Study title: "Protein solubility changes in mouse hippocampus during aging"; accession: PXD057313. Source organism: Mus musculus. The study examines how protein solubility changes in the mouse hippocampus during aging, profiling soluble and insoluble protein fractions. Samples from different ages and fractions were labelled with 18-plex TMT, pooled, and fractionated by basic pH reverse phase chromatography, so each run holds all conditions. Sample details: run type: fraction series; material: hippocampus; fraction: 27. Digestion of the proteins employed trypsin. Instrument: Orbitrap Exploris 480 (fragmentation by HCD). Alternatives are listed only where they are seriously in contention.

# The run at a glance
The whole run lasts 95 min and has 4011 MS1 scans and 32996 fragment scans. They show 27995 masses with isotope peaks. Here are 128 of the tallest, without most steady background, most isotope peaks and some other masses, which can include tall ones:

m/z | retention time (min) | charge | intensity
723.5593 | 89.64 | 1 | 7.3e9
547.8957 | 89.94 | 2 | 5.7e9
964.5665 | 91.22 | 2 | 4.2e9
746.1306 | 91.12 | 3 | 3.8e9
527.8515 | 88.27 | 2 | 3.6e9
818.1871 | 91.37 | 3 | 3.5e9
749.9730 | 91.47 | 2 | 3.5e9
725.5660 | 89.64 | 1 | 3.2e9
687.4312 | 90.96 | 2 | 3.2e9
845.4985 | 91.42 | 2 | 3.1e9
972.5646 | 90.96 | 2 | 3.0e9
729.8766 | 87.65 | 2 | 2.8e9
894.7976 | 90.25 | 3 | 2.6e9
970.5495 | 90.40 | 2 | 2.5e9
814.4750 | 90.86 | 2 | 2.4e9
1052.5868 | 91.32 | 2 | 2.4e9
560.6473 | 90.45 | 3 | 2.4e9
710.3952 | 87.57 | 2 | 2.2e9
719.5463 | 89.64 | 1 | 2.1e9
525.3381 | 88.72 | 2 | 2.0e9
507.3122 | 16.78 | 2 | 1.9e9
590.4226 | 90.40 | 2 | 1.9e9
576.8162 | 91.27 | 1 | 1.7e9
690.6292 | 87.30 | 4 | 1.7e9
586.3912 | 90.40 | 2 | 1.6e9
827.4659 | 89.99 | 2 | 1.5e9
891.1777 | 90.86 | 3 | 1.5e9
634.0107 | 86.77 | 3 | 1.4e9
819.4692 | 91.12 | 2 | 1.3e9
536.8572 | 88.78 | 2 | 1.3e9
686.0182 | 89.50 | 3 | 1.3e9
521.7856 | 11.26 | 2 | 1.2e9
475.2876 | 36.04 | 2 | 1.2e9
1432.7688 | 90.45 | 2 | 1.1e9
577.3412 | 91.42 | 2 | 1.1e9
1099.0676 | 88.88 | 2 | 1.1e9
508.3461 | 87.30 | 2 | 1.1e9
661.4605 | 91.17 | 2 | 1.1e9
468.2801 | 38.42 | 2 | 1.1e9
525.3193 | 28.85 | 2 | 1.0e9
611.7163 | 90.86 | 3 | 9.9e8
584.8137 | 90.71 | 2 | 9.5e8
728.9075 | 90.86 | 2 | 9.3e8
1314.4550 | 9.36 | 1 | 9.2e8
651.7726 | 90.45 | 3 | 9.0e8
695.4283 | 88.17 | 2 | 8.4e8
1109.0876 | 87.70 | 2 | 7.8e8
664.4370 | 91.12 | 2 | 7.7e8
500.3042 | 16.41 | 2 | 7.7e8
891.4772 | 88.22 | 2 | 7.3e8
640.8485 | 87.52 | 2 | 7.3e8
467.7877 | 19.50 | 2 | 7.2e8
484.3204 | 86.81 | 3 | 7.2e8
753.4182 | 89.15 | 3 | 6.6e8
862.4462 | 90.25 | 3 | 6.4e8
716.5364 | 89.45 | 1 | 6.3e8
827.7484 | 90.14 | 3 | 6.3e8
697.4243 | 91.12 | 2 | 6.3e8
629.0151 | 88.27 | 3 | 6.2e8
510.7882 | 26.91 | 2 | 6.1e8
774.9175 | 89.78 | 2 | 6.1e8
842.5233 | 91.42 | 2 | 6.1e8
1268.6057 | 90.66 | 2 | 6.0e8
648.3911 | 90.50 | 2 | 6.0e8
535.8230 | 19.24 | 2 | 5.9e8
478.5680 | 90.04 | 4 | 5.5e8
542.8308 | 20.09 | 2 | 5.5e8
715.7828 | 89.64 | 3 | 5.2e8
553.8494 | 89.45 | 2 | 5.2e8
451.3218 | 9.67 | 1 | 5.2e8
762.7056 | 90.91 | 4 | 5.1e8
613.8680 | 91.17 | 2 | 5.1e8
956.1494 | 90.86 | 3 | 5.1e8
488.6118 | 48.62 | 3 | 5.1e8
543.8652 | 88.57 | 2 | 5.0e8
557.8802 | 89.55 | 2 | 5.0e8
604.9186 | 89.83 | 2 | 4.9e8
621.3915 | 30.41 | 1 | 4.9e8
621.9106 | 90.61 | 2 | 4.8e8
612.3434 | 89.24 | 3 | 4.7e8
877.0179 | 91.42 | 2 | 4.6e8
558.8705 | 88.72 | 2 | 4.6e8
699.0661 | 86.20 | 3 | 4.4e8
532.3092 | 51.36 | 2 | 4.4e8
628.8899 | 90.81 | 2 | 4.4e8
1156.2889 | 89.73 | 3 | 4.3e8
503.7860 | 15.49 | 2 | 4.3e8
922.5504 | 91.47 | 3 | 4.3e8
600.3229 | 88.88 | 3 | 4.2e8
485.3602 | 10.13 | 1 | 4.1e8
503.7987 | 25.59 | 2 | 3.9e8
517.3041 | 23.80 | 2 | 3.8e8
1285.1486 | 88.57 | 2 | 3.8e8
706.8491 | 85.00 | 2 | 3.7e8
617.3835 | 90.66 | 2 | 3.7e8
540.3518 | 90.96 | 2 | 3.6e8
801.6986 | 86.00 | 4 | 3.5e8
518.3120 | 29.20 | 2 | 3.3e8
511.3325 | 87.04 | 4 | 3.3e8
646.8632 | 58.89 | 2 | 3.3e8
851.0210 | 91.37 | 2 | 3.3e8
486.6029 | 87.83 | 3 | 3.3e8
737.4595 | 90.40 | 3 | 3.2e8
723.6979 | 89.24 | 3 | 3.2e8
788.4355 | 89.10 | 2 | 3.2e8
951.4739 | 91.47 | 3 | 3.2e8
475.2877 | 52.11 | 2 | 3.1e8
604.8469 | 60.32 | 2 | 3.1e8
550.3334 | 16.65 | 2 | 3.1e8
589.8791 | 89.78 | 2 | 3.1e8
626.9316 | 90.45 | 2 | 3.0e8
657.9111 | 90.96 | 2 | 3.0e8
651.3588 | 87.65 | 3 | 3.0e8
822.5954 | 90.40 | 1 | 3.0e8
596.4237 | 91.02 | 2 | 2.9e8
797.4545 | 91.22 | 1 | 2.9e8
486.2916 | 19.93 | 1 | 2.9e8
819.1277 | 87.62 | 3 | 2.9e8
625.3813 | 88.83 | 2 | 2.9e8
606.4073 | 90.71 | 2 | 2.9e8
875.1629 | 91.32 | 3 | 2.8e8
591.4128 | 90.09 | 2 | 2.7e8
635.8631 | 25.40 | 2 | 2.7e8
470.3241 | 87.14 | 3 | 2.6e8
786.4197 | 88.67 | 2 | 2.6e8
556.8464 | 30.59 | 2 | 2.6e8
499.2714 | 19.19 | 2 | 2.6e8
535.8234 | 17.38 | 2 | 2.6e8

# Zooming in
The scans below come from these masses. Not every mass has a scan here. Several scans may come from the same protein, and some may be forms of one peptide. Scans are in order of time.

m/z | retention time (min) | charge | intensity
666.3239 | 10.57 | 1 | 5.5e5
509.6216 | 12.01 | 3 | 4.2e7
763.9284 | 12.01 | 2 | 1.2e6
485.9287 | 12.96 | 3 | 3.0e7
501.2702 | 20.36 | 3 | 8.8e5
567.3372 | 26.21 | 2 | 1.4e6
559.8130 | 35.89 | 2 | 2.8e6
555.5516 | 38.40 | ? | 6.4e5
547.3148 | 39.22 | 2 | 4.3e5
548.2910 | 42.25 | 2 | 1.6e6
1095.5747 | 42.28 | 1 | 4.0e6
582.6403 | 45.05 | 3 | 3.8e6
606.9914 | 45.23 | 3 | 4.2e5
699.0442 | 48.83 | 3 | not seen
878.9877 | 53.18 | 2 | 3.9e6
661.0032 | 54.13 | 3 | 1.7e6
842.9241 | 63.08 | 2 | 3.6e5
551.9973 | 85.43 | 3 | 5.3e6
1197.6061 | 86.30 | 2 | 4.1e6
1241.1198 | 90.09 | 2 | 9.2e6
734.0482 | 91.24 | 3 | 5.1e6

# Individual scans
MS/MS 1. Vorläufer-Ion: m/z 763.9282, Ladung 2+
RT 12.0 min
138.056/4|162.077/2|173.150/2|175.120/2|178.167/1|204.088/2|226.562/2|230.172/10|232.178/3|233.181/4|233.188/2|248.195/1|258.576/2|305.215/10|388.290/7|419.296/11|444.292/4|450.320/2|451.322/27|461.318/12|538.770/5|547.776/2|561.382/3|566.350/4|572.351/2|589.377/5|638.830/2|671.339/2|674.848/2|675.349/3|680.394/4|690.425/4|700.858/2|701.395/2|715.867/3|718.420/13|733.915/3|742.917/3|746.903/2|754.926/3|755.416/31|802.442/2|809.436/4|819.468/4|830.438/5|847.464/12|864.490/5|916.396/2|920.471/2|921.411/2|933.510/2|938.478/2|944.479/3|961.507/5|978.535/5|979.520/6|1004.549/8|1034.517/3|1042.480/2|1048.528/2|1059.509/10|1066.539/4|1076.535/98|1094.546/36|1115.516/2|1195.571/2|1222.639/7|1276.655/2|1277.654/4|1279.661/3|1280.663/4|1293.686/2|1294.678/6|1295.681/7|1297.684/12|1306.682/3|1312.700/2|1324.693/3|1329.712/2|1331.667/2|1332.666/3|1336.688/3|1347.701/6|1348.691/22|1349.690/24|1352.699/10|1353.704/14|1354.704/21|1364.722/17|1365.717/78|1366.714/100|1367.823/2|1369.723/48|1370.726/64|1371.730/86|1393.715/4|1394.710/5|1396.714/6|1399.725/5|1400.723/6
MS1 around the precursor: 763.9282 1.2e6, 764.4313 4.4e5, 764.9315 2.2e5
Peptide: [+304.2071]-RQEENDK[+304.2071]
Assignment confidence: near certain, 99%
Alternative assignments: none found
Explained peaks: 451.322 -> y1 +K[+304.2071], 566.350 -> y2 +D, 680.394 -> y3 +N, 809.436 -> y4 +E, 938.478 -> y5 +E, 1066.539 -> y6 +Q, 461.318 -> b1 +[+304.2071]-R, 589.377 -> b2 +Q, 718.420 -> b3 +E, 847.464 -> b4 +E, 961.507 -> b5 +N, 1076.535 -> b6 +D, 538.770 -> b6^2+, 920.471 -> y5-H2O, 1048.528 -> y6-H2O, 572.351 -> b2-NH3, 701.395 -> b3-NH3, 830.438 -> b4-NH3, 944.479 -> b5-NH3, 1059.509 -> b6-NH3, 561.382 -> a2, 690.425 -> a3, 819.468 -> a4, 933.510 -> a5, 754.926 -> parent-H2O^2+, 755.416 -> parent-NH3^2+, 305.215 -> whole tag

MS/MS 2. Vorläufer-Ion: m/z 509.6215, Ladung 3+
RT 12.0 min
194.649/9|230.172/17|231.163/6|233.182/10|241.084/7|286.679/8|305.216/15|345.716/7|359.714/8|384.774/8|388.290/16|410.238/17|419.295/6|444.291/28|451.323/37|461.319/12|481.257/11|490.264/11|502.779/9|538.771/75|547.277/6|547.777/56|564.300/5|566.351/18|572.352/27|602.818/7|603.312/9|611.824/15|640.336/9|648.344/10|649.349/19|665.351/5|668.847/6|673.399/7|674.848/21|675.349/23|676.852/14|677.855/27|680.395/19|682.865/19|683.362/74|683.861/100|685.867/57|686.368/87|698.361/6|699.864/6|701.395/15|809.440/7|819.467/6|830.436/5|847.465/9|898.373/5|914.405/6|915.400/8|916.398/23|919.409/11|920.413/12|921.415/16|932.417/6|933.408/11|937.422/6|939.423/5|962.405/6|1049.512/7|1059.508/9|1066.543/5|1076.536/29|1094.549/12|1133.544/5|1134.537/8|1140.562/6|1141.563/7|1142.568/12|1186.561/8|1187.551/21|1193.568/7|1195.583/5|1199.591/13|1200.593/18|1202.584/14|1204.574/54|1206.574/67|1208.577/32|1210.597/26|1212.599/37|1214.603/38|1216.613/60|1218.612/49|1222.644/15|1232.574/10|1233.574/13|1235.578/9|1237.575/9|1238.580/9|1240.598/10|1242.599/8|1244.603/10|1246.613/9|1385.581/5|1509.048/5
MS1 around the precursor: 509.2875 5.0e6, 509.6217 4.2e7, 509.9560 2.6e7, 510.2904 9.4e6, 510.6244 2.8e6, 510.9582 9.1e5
The same neutral mass as scan 1, in a different charge state and at about the same time. Recurring here: that scan's b4, b6, b6^2+, y1, y2, y3, y4 and y6.
Peptide: [+304.2071]-RQEENDK[+304.2071]
Assignment confidence: near certain, 99%
Alternative assignments: none found
Explained peaks: 451.323 -> y1 +K[+304.2071], 566.351 -> y2 +D, 680.395 -> y3 +N, 809.440 -> y4 +E, 1066.543 -> y6 +QE, 461.319 -> b1 +[+304.2071]-R, 231.163 -> b1^2+, 359.714 -> b3^2+ +QE, 847.465 -> b4 +E, 481.257 -> b5^2+ +N, 1076.536 -> b6 +D, 538.771 -> b6^2+, 1049.512 -> y6-NH3, 572.352 -> b2-NH3, 286.679 -> b2-NH3^2+, 701.395 -> b3-NH3, 830.436 -> b4-NH3, 1059.508 -> b6-NH3, 819.467 -> a4, 305.216 -> whole tag

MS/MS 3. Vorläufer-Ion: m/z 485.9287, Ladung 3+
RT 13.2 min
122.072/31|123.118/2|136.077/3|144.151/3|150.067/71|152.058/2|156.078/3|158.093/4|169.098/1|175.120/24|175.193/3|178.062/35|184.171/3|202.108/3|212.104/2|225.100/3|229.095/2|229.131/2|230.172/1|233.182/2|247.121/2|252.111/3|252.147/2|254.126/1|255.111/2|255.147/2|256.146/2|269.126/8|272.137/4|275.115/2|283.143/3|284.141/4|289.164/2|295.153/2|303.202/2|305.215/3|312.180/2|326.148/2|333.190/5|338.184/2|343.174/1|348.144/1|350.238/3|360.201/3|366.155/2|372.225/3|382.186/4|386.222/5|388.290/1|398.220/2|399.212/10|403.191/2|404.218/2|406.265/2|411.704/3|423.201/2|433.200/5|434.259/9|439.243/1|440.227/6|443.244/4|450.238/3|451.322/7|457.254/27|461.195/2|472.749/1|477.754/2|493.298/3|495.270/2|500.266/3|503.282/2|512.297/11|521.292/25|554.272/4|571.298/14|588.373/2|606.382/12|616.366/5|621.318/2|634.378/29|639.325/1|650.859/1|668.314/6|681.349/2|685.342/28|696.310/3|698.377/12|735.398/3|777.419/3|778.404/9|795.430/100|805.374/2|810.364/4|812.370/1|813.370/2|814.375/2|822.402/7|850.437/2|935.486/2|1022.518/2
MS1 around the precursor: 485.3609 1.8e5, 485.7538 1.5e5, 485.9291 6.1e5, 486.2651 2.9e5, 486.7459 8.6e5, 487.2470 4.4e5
Peptide: [+304.2071]-ESLHNNPANR
Assignment confidence: near certain, 99%
Alternative assignments: none found
Explained peaks: 175.120 -> y1 +R, 289.164 -> y2 +N, 360.201 -> y3 +A, 457.254 -> y4 +P, 229.131 -> y4^2+, 571.298 -> y5 +N, 685.342 -> y6 +N, 343.174 -> y6^2+, 822.402 -> y7 +H, 411.704 -> y7^2+, 935.486 -> y8 +L, 1022.518 -> y9 +S, 434.259 -> b1 +[+304.2071]-E, 521.292 -> b2 +S, 634.378 -> b3 +L, 386.222 -> b4^2+ +H, 443.244 -> b5^2+ +N, 500.266 -> b6^2+ +N, 158.093 -> y1-NH3, 272.137 -> y2-NH3, 439.243 -> y4-H2O, 440.227 -> y4-NH3, 554.272 -> y5-NH3, 668.314 -> y6-NH3, 805.374 -> y7-NH3, 403.191 -> y7-NH3^2+, 503.282 -> b2-H2O, 616.366 -> b3-H2O, 406.265 -> a1, 493.298 -> a2, 606.382 -> a3, 283.143 -> int(NPA), 326.148 -> int(NNP), 338.184 -> int(SLH), 366.155 -> int(HNN), 305.215 -> whole tag

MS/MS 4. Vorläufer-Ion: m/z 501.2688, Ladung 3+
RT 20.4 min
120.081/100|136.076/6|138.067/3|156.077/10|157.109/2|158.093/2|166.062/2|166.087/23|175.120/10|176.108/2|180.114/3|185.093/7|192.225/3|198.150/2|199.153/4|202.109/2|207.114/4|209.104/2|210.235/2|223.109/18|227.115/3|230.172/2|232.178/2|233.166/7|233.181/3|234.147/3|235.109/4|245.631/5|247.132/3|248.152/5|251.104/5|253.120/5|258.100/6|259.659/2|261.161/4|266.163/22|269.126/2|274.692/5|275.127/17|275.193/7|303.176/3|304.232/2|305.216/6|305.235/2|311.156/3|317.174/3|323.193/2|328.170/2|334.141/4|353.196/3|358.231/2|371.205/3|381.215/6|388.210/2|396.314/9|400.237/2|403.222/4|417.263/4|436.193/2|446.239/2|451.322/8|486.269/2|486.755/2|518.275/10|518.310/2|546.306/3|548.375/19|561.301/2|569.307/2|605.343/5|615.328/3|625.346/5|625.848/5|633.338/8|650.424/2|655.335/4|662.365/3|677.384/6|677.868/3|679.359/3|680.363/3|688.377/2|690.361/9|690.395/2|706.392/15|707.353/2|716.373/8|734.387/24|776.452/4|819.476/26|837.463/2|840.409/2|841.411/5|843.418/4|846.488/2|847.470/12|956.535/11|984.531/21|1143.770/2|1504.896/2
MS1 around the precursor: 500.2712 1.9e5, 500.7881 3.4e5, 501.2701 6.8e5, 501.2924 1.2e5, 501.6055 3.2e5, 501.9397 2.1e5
Peptide: [+304.2071]-ENWLHSQQR
Assignment confidence: very likely, 95%
Alternative assignments: none found
Explained peaks: 175.120 -> y1 +R, 303.176 -> y2 +Q, 518.275 -> y4 +SQ, 655.335 -> y5 +H, 328.170 -> y5^2+, 734.387 -> b3 +[+304.2071]-ENW, 847.470 -> b4 +L, 984.531 -> b5 +H, 157.109 -> y1-H2O, 158.093 -> y1-NH3, 716.373 -> b3-H2O, 706.392 -> a3, 819.476 -> a4, 956.535 -> a5, 305.216 -> whole tag

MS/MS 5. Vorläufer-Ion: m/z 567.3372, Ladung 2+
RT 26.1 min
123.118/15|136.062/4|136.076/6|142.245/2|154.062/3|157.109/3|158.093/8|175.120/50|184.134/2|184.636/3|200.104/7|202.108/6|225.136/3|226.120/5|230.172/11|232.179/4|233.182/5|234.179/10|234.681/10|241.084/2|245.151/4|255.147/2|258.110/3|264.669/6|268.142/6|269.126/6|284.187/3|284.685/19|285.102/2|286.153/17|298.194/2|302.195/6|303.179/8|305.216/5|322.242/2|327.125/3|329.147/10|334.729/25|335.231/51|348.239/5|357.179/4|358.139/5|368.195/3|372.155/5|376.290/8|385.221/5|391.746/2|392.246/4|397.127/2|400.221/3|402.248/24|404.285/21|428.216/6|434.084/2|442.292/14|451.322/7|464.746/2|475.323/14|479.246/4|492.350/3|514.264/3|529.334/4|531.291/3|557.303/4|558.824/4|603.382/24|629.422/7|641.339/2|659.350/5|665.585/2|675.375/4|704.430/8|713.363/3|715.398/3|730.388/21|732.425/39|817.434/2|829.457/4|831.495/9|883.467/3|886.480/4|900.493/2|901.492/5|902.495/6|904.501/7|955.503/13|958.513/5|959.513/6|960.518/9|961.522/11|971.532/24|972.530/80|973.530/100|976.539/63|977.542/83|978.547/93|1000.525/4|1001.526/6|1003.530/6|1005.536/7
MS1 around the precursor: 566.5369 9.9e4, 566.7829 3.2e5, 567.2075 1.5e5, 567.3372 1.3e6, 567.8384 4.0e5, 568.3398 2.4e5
Peptide: [+304.2071]-VAQEVQR
Assignment confidence: near certain, 99%
Alternative assignments: none found
Explained peaks: 175.120 -> y1 +R, 303.179 -> y2 +Q, 402.248 -> y3 +V, 531.291 -> y4 +E, 659.350 -> y5 +Q, 730.388 -> y6 +A, 404.285 -> b1 +[+304.2071]-V, 475.323 -> b2 +A, 603.382 -> b3 +Q, 732.425 -> b4 +E, 831.495 -> b5 +V, 157.109 -> y1-H2O, 158.093 -> y1-NH3, 286.153 -> y2-NH3, 385.221 -> y3-NH3, 514.264 -> y4-NH3, 641.339 -> y5-H2O, 713.363 -> y6-NH3, 715.398 -> b4-NH3, 376.290 -> a1, 704.430 -> a4, 558.824 -> parent-NH3^2+, 329.147 -> int(AQE), 357.179 -> int(QEV), 428.216 -> int(AQEV), 305.216 -> whole tag

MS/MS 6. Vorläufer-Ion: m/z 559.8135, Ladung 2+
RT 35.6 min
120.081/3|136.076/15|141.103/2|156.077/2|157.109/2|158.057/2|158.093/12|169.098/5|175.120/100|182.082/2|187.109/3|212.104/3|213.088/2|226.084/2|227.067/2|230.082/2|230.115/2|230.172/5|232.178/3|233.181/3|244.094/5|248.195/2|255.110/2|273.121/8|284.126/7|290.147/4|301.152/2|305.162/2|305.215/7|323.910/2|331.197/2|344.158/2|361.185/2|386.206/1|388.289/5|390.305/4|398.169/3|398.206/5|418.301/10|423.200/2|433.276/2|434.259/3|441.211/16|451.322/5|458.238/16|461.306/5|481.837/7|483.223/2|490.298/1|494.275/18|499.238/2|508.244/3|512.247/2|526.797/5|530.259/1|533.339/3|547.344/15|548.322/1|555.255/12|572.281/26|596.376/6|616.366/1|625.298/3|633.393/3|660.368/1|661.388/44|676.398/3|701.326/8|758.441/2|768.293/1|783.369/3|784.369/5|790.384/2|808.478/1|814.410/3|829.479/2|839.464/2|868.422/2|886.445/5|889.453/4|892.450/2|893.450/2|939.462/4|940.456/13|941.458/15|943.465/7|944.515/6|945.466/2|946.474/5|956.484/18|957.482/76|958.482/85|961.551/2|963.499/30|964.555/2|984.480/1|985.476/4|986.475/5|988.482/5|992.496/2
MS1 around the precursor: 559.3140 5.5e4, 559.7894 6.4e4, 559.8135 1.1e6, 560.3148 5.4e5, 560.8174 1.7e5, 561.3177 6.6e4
Peptide: [+304.2071]-LENPADR
Assignment confidence: near certain, 99%
Alternative assignments: none found
Explained peaks: 175.120 -> y1 +R, 290.147 -> y2 +D, 361.185 -> y3 +A, 458.238 -> y4 +P, 572.281 -> y5 +N, 701.326 -> y6 +E, 418.301 -> b1 +[+304.2071]-L, 547.344 -> b2 +E, 661.388 -> b3 +N, 758.441 -> b4 +P, 829.479 -> b5 +A, 157.109 -> y1-H2O, 158.093 -> y1-NH3, 273.121 -> y2-NH3, 344.158 -> y3-NH3, 441.211 -> y4-NH3, 555.255 -> y5-NH3, 390.305 -> a1, 633.393 -> a3, 284.126 -> int(PAD), 398.169 -> int(NPAD), 305.215 -> whole tag

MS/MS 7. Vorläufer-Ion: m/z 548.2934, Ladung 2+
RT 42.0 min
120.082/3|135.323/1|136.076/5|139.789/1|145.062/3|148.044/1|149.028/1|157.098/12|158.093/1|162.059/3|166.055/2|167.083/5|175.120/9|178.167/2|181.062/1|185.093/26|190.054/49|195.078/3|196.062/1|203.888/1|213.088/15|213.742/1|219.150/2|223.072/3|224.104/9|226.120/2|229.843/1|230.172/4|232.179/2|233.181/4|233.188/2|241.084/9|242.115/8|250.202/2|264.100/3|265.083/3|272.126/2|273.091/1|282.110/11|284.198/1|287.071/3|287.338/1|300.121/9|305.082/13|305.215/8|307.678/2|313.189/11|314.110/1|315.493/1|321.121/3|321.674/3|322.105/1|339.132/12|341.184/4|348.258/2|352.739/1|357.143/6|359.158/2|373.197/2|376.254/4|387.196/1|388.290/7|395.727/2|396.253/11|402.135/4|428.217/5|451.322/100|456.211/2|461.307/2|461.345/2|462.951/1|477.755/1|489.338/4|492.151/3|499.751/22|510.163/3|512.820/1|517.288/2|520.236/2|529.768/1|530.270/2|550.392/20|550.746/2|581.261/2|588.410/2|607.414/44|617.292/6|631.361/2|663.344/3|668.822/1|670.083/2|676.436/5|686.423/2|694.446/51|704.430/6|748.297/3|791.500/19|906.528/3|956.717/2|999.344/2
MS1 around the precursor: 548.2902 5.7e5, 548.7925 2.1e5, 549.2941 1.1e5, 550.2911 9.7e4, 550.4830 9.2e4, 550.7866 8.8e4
Peptide: [+42.0106]-M[+15.9949]DPSGVK[+304.2071]
Assignment confidence: near certain, 99%
Alternative assignments: none found
Explained peaks: 451.322 -> y1 +K[+304.2071], 550.392 -> y2 +V, 607.414 -> y3 +G, 694.446 -> y4 +S, 791.500 -> y5 +P, 396.253 -> y5^2+, 906.528 -> y6 +D, 190.054 -> b1 +[+42.0106]-M[+15.9949], 305.082 -> b2 +D, 402.135 -> b3 +P, 676.436 -> y4-H2O, 241.084 -> b2-CH4SO, 287.071 -> b2-H2O, 581.261 -> b6-CH4SO, 162.059 -> a1, 145.062 -> int(SG), 157.098 -> int(GV), 167.083 -> int(PS-H2O), 185.093 -> int(PS), 213.088 -> int(DP), 224.104 -> int(PSG-H2O), 242.115 -> int(PSG), 282.110 -> int(DPS-H2O), 300.121 -> int(DPS), 341.184 -> int(PSGV), 357.143 -> int(DPSG), 305.215 -> whole tag

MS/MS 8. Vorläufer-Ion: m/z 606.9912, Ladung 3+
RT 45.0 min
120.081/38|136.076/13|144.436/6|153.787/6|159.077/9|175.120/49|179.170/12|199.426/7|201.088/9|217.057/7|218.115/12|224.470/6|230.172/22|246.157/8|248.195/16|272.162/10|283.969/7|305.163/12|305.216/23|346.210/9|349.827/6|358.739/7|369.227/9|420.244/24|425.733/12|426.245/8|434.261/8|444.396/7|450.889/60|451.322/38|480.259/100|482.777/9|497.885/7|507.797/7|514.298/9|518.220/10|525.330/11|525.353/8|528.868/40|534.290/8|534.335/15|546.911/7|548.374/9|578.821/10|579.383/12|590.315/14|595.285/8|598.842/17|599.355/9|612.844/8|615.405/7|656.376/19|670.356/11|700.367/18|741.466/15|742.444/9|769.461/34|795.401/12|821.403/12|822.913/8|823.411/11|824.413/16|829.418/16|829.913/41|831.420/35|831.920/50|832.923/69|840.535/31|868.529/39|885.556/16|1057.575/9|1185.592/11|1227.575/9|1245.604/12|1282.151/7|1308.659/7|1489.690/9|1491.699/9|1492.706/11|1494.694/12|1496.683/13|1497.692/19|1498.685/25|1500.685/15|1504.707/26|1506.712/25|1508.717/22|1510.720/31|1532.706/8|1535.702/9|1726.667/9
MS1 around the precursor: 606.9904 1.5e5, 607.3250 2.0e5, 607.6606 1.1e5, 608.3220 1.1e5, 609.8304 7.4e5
Peptide: [+304.2071]-DNEEK[+304.2071]DSAFR
Assignment confidence: near certain, 99%
Alternative assignments: none found
Explained peaks: 175.120 -> y1 +R, 480.259 -> y4 +SAF, 595.285 -> y5 +D, 514.298 -> y6^2+ +K[+304.2071], 578.821 -> y7^2+ +E, 700.367 -> y9^2+ +NE, 420.244 -> b1 +[+304.2071]-D, 534.290 -> b2 +N, 612.844 -> b5^2+ +EEK[+304.2071], 670.356 -> b6^2+ +D, 305.163 -> y2-NH3, 120.081 -> imm. F, 305.216 -> whole tag

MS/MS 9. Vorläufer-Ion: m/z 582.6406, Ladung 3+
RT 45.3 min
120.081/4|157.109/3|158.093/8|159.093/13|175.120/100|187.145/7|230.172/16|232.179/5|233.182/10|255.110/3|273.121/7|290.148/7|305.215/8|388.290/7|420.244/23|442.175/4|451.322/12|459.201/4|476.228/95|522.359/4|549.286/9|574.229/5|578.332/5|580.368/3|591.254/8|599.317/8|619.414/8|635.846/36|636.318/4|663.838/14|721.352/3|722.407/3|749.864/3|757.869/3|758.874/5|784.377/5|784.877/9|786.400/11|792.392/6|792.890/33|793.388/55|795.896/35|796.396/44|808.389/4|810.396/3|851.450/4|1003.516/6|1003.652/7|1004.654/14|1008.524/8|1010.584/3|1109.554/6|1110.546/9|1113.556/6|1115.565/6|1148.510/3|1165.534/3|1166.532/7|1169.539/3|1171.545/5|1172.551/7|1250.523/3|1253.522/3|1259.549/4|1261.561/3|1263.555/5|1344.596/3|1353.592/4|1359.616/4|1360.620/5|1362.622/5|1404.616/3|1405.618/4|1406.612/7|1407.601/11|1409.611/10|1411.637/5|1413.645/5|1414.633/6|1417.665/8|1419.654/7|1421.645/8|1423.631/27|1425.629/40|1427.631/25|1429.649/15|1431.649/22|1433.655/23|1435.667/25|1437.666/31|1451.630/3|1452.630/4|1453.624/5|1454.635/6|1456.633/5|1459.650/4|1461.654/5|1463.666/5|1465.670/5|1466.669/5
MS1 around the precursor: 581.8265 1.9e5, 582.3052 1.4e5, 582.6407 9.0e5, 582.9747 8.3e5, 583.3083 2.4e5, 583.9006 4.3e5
Peptide: [+304.2071]-DESSK[+304.2071]DWDR
Assignment confidence: near certain, 99%
Alternative assignments: none found
Explained peaks: 175.120 -> y1 +R, 290.148 -> y2 +D, 476.228 -> y3 +W, 591.254 -> y4 +D, 599.317 -> y7^2+ +SSK[+304.2071], 663.838 -> y8^2+ +E, 420.244 -> b1 +[+304.2071]-D, 549.286 -> b2 +E, 636.318 -> b3 +S, 578.332 -> b5^2+ +SK[+304.2071], 635.846 -> b6^2+ +D, 786.400 -> b8^2+ +WD, 157.109 -> y1-H2O, 158.093 -> y1-NH3, 273.121 -> y2-NH3, 459.201 -> y3-NH3, 574.229 -> y4-NH3, 722.407 -> int(SSK[+304.2071]D), 159.093 -> imm. W, 305.215 -> whole tag

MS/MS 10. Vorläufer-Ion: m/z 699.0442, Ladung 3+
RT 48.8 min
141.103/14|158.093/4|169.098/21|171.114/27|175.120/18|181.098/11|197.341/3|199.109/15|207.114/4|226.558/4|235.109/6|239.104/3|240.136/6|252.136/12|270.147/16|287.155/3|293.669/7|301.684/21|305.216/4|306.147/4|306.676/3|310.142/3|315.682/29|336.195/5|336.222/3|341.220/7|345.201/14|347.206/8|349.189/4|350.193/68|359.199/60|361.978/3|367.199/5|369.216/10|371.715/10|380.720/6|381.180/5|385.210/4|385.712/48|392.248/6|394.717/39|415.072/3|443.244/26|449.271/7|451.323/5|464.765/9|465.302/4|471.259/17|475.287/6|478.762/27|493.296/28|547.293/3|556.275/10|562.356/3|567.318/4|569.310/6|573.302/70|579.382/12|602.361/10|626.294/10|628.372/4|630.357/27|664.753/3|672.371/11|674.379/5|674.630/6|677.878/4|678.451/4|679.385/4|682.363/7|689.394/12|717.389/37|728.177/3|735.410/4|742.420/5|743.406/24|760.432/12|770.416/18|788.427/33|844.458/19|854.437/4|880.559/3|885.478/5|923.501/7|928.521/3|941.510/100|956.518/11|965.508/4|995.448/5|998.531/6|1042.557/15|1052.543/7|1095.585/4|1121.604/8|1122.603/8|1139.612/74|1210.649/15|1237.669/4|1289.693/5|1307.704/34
Peptide: [+304.2071]-STHSAPAPTPTAVPEATR
Assignment confidence: near certain, 99%
Alternative assignments: none found
Explained peaks: 175.120 -> y1 +R, 347.206 -> y3 +AT, 573.302 -> y5 +PE, 287.155 -> y5^2+, 672.371 -> y6 +V, 743.406 -> y7 +A, 844.458 -> y8 +T, 941.510 -> y9 +P, 471.259 -> y9^2+, 1042.557 -> y10 +T, 1139.612 -> y11 +P, 1210.649 -> y12 +A, 1307.704 -> y13 +P, 392.248 -> b1 +[+304.2071]-S, 493.296 -> b2 +T, 630.357 -> b3 +H, 315.682 -> b3^2+, 717.389 -> b4 +S, 359.199 -> b4^2+, 788.427 -> b5 +A, 394.717 -> b5^2+, 885.478 -> b6 +P, 443.244 -> b6^2+, 956.518 -> b7 +A, 478.762 -> b7^2+, 158.093 -> y1-NH3, 556.275 -> y5-NH3, 923.501 -> y9-H2O, 1121.604 -> y11-H2O, 1289.693 -> y13-H2O, 475.287 -> b2-H2O, 306.676 -> b3-H2O^2+, 350.193 -> b4-H2O^2+, 770.416 -> b5-H2O, 385.712 -> b5-H2O^2+, 465.302 -> a2, 602.361 -> a3, 689.394 -> a4, 760.432 -> a5, 928.521 -> a7, 141.103 -> int(AP-CO), 169.098 -> int(AP), 171.114 -> int(AV), 181.098 -> int(PT-H2O), 199.109 -> int(PT), 240.136 -> int(APA), 252.136 -> int(APT-H2O), 270.147 -> int(APT), 367.199 -> int(PAPT), 369.216 -> int(PTAV), 567.318 -> int(PTPTAV), 305.216 -> whole tag, 1122.603 -> y11-H2O iso1

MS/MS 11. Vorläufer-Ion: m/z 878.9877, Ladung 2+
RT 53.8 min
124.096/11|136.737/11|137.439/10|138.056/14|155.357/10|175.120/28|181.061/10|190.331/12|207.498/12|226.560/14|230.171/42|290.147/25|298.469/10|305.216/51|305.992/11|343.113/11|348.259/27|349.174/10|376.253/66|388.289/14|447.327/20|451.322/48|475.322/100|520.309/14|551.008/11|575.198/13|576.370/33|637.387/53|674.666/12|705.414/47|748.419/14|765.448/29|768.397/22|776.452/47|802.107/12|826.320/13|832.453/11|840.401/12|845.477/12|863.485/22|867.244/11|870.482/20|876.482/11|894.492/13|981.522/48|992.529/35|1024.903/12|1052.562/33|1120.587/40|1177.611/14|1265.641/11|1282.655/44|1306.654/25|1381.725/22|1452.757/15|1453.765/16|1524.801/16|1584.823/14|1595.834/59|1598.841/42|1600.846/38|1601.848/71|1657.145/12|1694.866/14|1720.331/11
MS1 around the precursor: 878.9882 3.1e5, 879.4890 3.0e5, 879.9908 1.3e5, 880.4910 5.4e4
Peptide: [+304.2071]-AVTEASEQGEK[+304.2071]
Assignment confidence: near certain, 99%
Alternative assignments: none found
Explained peaks: 451.322 -> y1 +K[+304.2071], 637.387 -> y3 +GE, 765.448 -> y4 +Q, 894.492 -> y5 +E, 981.522 -> y6 +S, 1052.562 -> y7 +A, 1282.655 -> y9 +TE, 1381.725 -> y10 +V, 376.253 -> b1 +[+304.2071]-A, 475.322 -> b2 +V, 576.370 -> b3 +T, 705.414 -> b4 +E, 776.452 -> b5 +A, 863.485 -> b6 +S, 992.529 -> b7 +E, 1120.587 -> b8 +Q, 1177.611 -> b9 +G, 1306.654 -> b10 +E, 748.419 -> y4-NH3, 876.482 -> y5-H2O, 845.477 -> b6-H2O, 348.259 -> a1, 447.327 -> a2, 870.482 -> parent-NH3^2+, 305.216 -> whole tag

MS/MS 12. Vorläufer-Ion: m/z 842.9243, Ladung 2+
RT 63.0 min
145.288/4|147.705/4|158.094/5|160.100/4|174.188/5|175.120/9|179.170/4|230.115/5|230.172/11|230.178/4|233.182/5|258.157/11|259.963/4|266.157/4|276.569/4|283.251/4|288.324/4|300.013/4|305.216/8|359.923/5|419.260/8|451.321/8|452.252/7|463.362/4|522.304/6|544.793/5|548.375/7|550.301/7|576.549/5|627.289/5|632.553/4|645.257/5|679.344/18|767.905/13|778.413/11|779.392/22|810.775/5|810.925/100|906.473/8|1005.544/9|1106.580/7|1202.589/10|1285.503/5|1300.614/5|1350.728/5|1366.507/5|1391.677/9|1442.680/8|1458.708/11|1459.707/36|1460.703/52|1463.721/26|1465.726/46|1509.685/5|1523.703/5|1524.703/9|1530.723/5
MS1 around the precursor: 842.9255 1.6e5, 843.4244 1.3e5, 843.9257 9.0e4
Peptide: [+304.2071]-NMEVQVTQEM[+15.9949]R
Assignment confidence: very likely, 90%
Alternative assignments: none found
Explained peaks: 175.120 -> y1 +R, 419.260 -> b1 +[+304.2071]-N, 550.301 -> b2 +M, 679.344 -> b3 +E, 778.413 -> b4 +V, 906.473 -> b5 +Q, 1005.544 -> b6 +V, 1106.580 -> b7 +T, 158.094 -> y1-NH3, 258.157 -> y2-CH4SO, 1202.589 -> y10-CH4SO, 522.304 -> a2, 810.925 -> parent-CH4SO^2+, 305.216 -> whole tag

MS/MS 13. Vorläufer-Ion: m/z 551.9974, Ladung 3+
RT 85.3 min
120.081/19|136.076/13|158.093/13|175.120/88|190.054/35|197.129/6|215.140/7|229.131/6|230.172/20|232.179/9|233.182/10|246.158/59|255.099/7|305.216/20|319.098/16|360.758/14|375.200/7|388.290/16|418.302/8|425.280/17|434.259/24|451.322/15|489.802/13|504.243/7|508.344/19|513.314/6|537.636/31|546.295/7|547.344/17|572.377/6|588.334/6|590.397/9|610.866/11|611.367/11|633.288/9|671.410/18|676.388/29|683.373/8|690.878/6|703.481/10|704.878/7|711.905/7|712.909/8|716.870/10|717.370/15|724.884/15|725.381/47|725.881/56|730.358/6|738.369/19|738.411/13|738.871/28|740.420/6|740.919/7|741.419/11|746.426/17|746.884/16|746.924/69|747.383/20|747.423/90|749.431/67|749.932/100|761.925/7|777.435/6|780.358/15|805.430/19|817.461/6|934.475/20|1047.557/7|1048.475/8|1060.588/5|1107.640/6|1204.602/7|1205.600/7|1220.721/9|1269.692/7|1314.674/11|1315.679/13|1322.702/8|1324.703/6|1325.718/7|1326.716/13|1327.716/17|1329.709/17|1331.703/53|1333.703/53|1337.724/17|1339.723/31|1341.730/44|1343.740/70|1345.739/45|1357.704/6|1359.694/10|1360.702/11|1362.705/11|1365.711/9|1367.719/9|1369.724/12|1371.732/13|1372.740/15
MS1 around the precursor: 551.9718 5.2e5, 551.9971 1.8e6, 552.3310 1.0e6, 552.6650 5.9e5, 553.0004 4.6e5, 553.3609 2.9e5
Peptide: [+304.2071]-ELEEELK[+304.2071]R
Assignment confidence: likely, 70%
Alternative assignments: [+304.2071]-ELEEELRK[+304.2071] (long shot, 25%)
Another sequence also explains some of the peaks.
Explained peaks, taking the likeliest candidate: 175.120 -> y1 +R, 360.758 -> y3^2+ +LK[+304.2071], 425.280 -> y4^2+ +E, 489.802 -> y5^2+ +E, 1107.640 -> y6 +E, 1220.721 -> y7 +L, 610.866 -> y7^2+, 434.259 -> b1 +[+304.2071]-E, 547.344 -> b2 +L, 676.388 -> b3 +E, 805.430 -> b4 +E, 934.475 -> b5 +E, 1047.557 -> b6 +L, 158.093 -> y1-NH3, 590.397 -> y2-NH3, 703.481 -> y3-NH3, 777.435 -> a4, 305.216 -> whole tag, 611.367 -> y7^2+ iso1

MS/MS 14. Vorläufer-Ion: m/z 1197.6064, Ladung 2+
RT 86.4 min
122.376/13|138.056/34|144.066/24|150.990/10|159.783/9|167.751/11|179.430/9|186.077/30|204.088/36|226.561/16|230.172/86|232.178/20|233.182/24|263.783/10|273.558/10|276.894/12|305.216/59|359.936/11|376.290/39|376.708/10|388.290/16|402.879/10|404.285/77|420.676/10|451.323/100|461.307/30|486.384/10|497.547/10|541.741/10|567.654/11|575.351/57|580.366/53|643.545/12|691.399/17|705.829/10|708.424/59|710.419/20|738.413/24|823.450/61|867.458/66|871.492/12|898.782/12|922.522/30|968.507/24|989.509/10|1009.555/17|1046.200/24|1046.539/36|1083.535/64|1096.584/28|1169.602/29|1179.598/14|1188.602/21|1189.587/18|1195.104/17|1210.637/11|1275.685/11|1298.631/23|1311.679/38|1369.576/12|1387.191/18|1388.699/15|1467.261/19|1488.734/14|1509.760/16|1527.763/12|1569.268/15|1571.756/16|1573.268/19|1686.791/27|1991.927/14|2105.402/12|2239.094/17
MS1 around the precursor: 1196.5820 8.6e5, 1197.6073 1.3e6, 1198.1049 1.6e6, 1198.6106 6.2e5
Peptide: [+304.2071]-VGNYETDTNSSVDQEK[+304.2071]
Assignment confidence: near certain, 99%
Alternative assignments: none found
Explained peaks: 451.323 -> y1 +K[+304.2071], 580.366 -> y2 +E, 708.424 -> y3 +Q, 823.450 -> y4 +D, 922.522 -> y5 +V, 1009.555 -> y6 +S, 1096.584 -> y7 +S, 1210.637 -> y8 +N, 1311.679 -> y9 +T, 1527.763 -> y11 +TD, 404.285 -> b1 +[+304.2071]-V, 461.307 -> b2 +G, 575.351 -> b3 +N, 738.413 -> b4 +Y, 867.458 -> b5 +E, 968.507 -> b6 +T, 1083.535 -> b7 +D, 1298.631 -> b9 +TN, 1571.756 -> b12 +SSV, 1686.791 -> b13 +D, 691.399 -> y3-NH3, 376.290 -> a1, 710.419 -> a4, 1188.602 -> parent-H2O^2+, 305.216 -> whole tag

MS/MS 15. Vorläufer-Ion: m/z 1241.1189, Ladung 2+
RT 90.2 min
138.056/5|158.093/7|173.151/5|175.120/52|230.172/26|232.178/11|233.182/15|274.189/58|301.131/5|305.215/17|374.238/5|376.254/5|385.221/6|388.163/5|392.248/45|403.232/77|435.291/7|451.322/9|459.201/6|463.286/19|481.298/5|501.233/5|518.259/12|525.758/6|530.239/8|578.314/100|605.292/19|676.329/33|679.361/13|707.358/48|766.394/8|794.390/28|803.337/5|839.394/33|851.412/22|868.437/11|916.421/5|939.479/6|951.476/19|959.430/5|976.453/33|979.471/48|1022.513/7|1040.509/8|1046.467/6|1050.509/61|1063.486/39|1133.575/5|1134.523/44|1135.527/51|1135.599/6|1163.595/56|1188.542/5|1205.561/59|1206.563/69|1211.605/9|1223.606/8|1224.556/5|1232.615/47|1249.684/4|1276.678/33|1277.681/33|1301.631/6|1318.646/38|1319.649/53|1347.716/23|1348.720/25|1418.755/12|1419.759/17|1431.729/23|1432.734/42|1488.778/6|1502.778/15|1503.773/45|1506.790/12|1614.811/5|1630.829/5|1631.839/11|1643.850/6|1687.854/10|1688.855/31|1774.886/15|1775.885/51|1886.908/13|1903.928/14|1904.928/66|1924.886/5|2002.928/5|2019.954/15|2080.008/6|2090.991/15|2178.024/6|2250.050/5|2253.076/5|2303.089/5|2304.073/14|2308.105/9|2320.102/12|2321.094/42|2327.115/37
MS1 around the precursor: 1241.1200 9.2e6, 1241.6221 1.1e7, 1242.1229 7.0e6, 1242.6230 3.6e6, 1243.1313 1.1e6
Peptide: [+304.2071]-SADESGQALLAASHYASDEVR
Assignment confidence: near certain, 99%
Alternative assignments: none found
Explained peaks: 175.120 -> y1 +R, 274.189 -> y2 +V, 403.232 -> y3 +E, 518.259 -> y4 +D, 605.292 -> y5 +S, 676.329 -> y6 +A, 839.394 -> y7 +Y, 976.453 -> y8 +H, 1063.486 -> y9 +S, 1134.523 -> y10 +A, 1205.561 -> y11 +A, 1318.646 -> y12 +L, 1431.729 -> y13 +L, 1502.778 -> y14 +A, 1630.829 -> y15 +Q, 1687.854 -> y16 +G, 1774.886 -> y17 +S, 1903.928 -> y18 +E, 392.248 -> b1 +[+304.2071]-S, 463.286 -> b2 +A, 578.314 -> b3 +D, 707.358 -> b4 +E, 794.390 -> b5 +S, 851.412 -> b6 +G, 979.471 -> b7 +Q, 1050.509 -> b8 +A, 1163.595 -> b9 +L, 1276.678 -> b10 +L, 1347.716 -> b11 +A, 1418.755 -> b12 +A, 158.093 -> y1-NH3, 385.221 -> y3-H2O, 501.233 -> y4-NH3, 959.430 -> y8-NH3, 1046.467 -> y9-NH3, 1188.542 -> y11-NH3, 1301.631 -> y12-NH3, 1886.908 -> y18-NH3, 435.291 -> a2, 679.361 -> a4, 766.394 -> a5, 951.476 -> a7, 1022.513 -> a8, 1135.599 -> a9, 1232.615 -> parent-NH3^2+, 301.131 -> int(HY), 388.163 -> int(SHY), 459.201 -> int(ASHY), 305.215 -> whole tag, 1135.527 -> y10 iso1, 1206.563 -> y11 iso1, 1277.681 -> b10 iso1, 1319.649 -> y12 iso1, 1348.720 -> b11 iso1, 1419.759 -> b12 iso1

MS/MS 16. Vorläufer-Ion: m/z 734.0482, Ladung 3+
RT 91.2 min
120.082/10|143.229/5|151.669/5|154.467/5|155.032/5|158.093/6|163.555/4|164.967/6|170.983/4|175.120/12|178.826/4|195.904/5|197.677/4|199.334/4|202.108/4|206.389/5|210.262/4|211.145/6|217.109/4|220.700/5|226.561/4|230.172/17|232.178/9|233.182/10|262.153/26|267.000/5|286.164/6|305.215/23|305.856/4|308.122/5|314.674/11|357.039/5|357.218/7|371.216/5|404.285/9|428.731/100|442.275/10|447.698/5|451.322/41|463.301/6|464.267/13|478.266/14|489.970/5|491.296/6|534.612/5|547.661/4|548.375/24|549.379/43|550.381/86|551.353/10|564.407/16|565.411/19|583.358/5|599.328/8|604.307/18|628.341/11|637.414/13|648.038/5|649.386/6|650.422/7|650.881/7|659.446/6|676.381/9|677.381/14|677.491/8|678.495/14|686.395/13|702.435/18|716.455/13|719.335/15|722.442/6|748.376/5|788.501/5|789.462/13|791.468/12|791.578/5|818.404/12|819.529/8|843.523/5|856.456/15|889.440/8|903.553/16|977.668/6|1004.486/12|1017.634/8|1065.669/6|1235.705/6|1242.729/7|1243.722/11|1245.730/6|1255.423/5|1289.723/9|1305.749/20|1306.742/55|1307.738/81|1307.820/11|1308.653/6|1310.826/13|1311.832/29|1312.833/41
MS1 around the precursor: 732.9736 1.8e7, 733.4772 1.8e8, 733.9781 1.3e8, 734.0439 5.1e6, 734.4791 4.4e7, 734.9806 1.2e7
Peptide: [+304.2071]-HEGLDVIENAVDNLDSR
Assignment confidence: near certain, 99%
Alternative assignments: none found
Explained peaks: 175.120 -> y1 +R, 262.153 -> y2 +S, 604.307 -> y5 +NLD, 719.335 -> y6 +D, 818.404 -> y7 +V, 889.440 -> y8 +A, 442.275 -> b1 +[+304.2071]-H, 286.164 -> b2^2+ +E, 628.341 -> b3 +G, 314.674 -> b3^2+, 371.216 -> b4^2+ +L, 856.456 -> b5 +D, 428.731 -> b5^2+, 478.266 -> b6^2+ +V, 599.328 -> b8^2+ +IE, 158.093 -> y1-NH3, 305.215 -> whole tag

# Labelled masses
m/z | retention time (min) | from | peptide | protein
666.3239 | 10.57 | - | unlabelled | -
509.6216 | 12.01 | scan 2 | [+304.2071]-RQEENDK[+304.2071] | Sptan1
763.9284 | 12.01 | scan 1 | [+304.2071]-RQEENDK[+304.2071] | Sptan1
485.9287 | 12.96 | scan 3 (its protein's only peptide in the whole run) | [+304.2071]-ESLHNNPANR | Cacng3 (rests on one peptide)
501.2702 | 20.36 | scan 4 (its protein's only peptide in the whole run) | [+304.2071]-ENWLHSQQR | Smtn (rests on one peptide)
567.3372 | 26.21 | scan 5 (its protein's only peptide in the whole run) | [+304.2071]-VAQEVQR | Nelfcd (rests on one peptide)
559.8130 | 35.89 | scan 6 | [+304.2071]-LENPADR | Srgap3
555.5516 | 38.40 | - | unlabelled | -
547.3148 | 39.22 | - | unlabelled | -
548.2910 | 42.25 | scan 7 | [+42.0106]-M[+15.9949]DPSGVK[+304.2071] | Sptan1
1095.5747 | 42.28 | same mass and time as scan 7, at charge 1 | [+42.0106]-M[+15.9949]DPSGVK[+304.2071] | Sptan1
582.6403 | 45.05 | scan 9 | [+304.2071]-DESSK[+304.2071]DWDR | Ppfia3
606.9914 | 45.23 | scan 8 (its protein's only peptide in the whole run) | [+304.2071]-DNEEK[+304.2071]DSAFR | Tnpo2 (or a close relative) (rests on one peptide)
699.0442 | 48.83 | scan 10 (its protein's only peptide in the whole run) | [+304.2071]-STHSAPAPTPTAVPEATR | Adar (rests on one peptide)
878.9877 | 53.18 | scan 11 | [+304.2071]-AVTEASEQGEK[+304.2071] | Ehbp1
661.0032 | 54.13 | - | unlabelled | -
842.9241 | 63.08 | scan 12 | [+304.2071]-NMEVQVTQEM[+15.9949]R | Mapk8ip3
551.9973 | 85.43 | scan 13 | [+304.2071]-ELEEELK[+304.2071]R (uncertain) | Mapk8ip3, if the peptide is right
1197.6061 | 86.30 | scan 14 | [+304.2071]-VGNYETDTNSSVDQEK[+304.2071] | Ehbp1
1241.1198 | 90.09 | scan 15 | [+304.2071]-SADESGQALLAASHYASDEVR | Sptan1
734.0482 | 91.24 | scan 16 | [+304.2071]-HEGLDVIENAVDNLDSR | Srgap3

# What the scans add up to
- Scans 1, 2, 7 and 15: 3 peptides of Spectrin alpha chain, non-erythrocytic 1 (Sptan1, P16546). These scans cover residues 1-7, 419-439 and 2199-2205 of its 2472 residues.
- Scans 6 and 16: 2 peptides of SLIT-ROBO Rho GTPase-activating protein 3 (Srgap3, Q812A2). These scans cover residues 296-312 and 606-612 of its 1099 residues.
- Scans 11 and 14: 2 peptides of EH domain-binding protein 1 (Ehbp1, Q69ZW3). These scans cover residues 578-593 and 975-985 of its 1231 residues.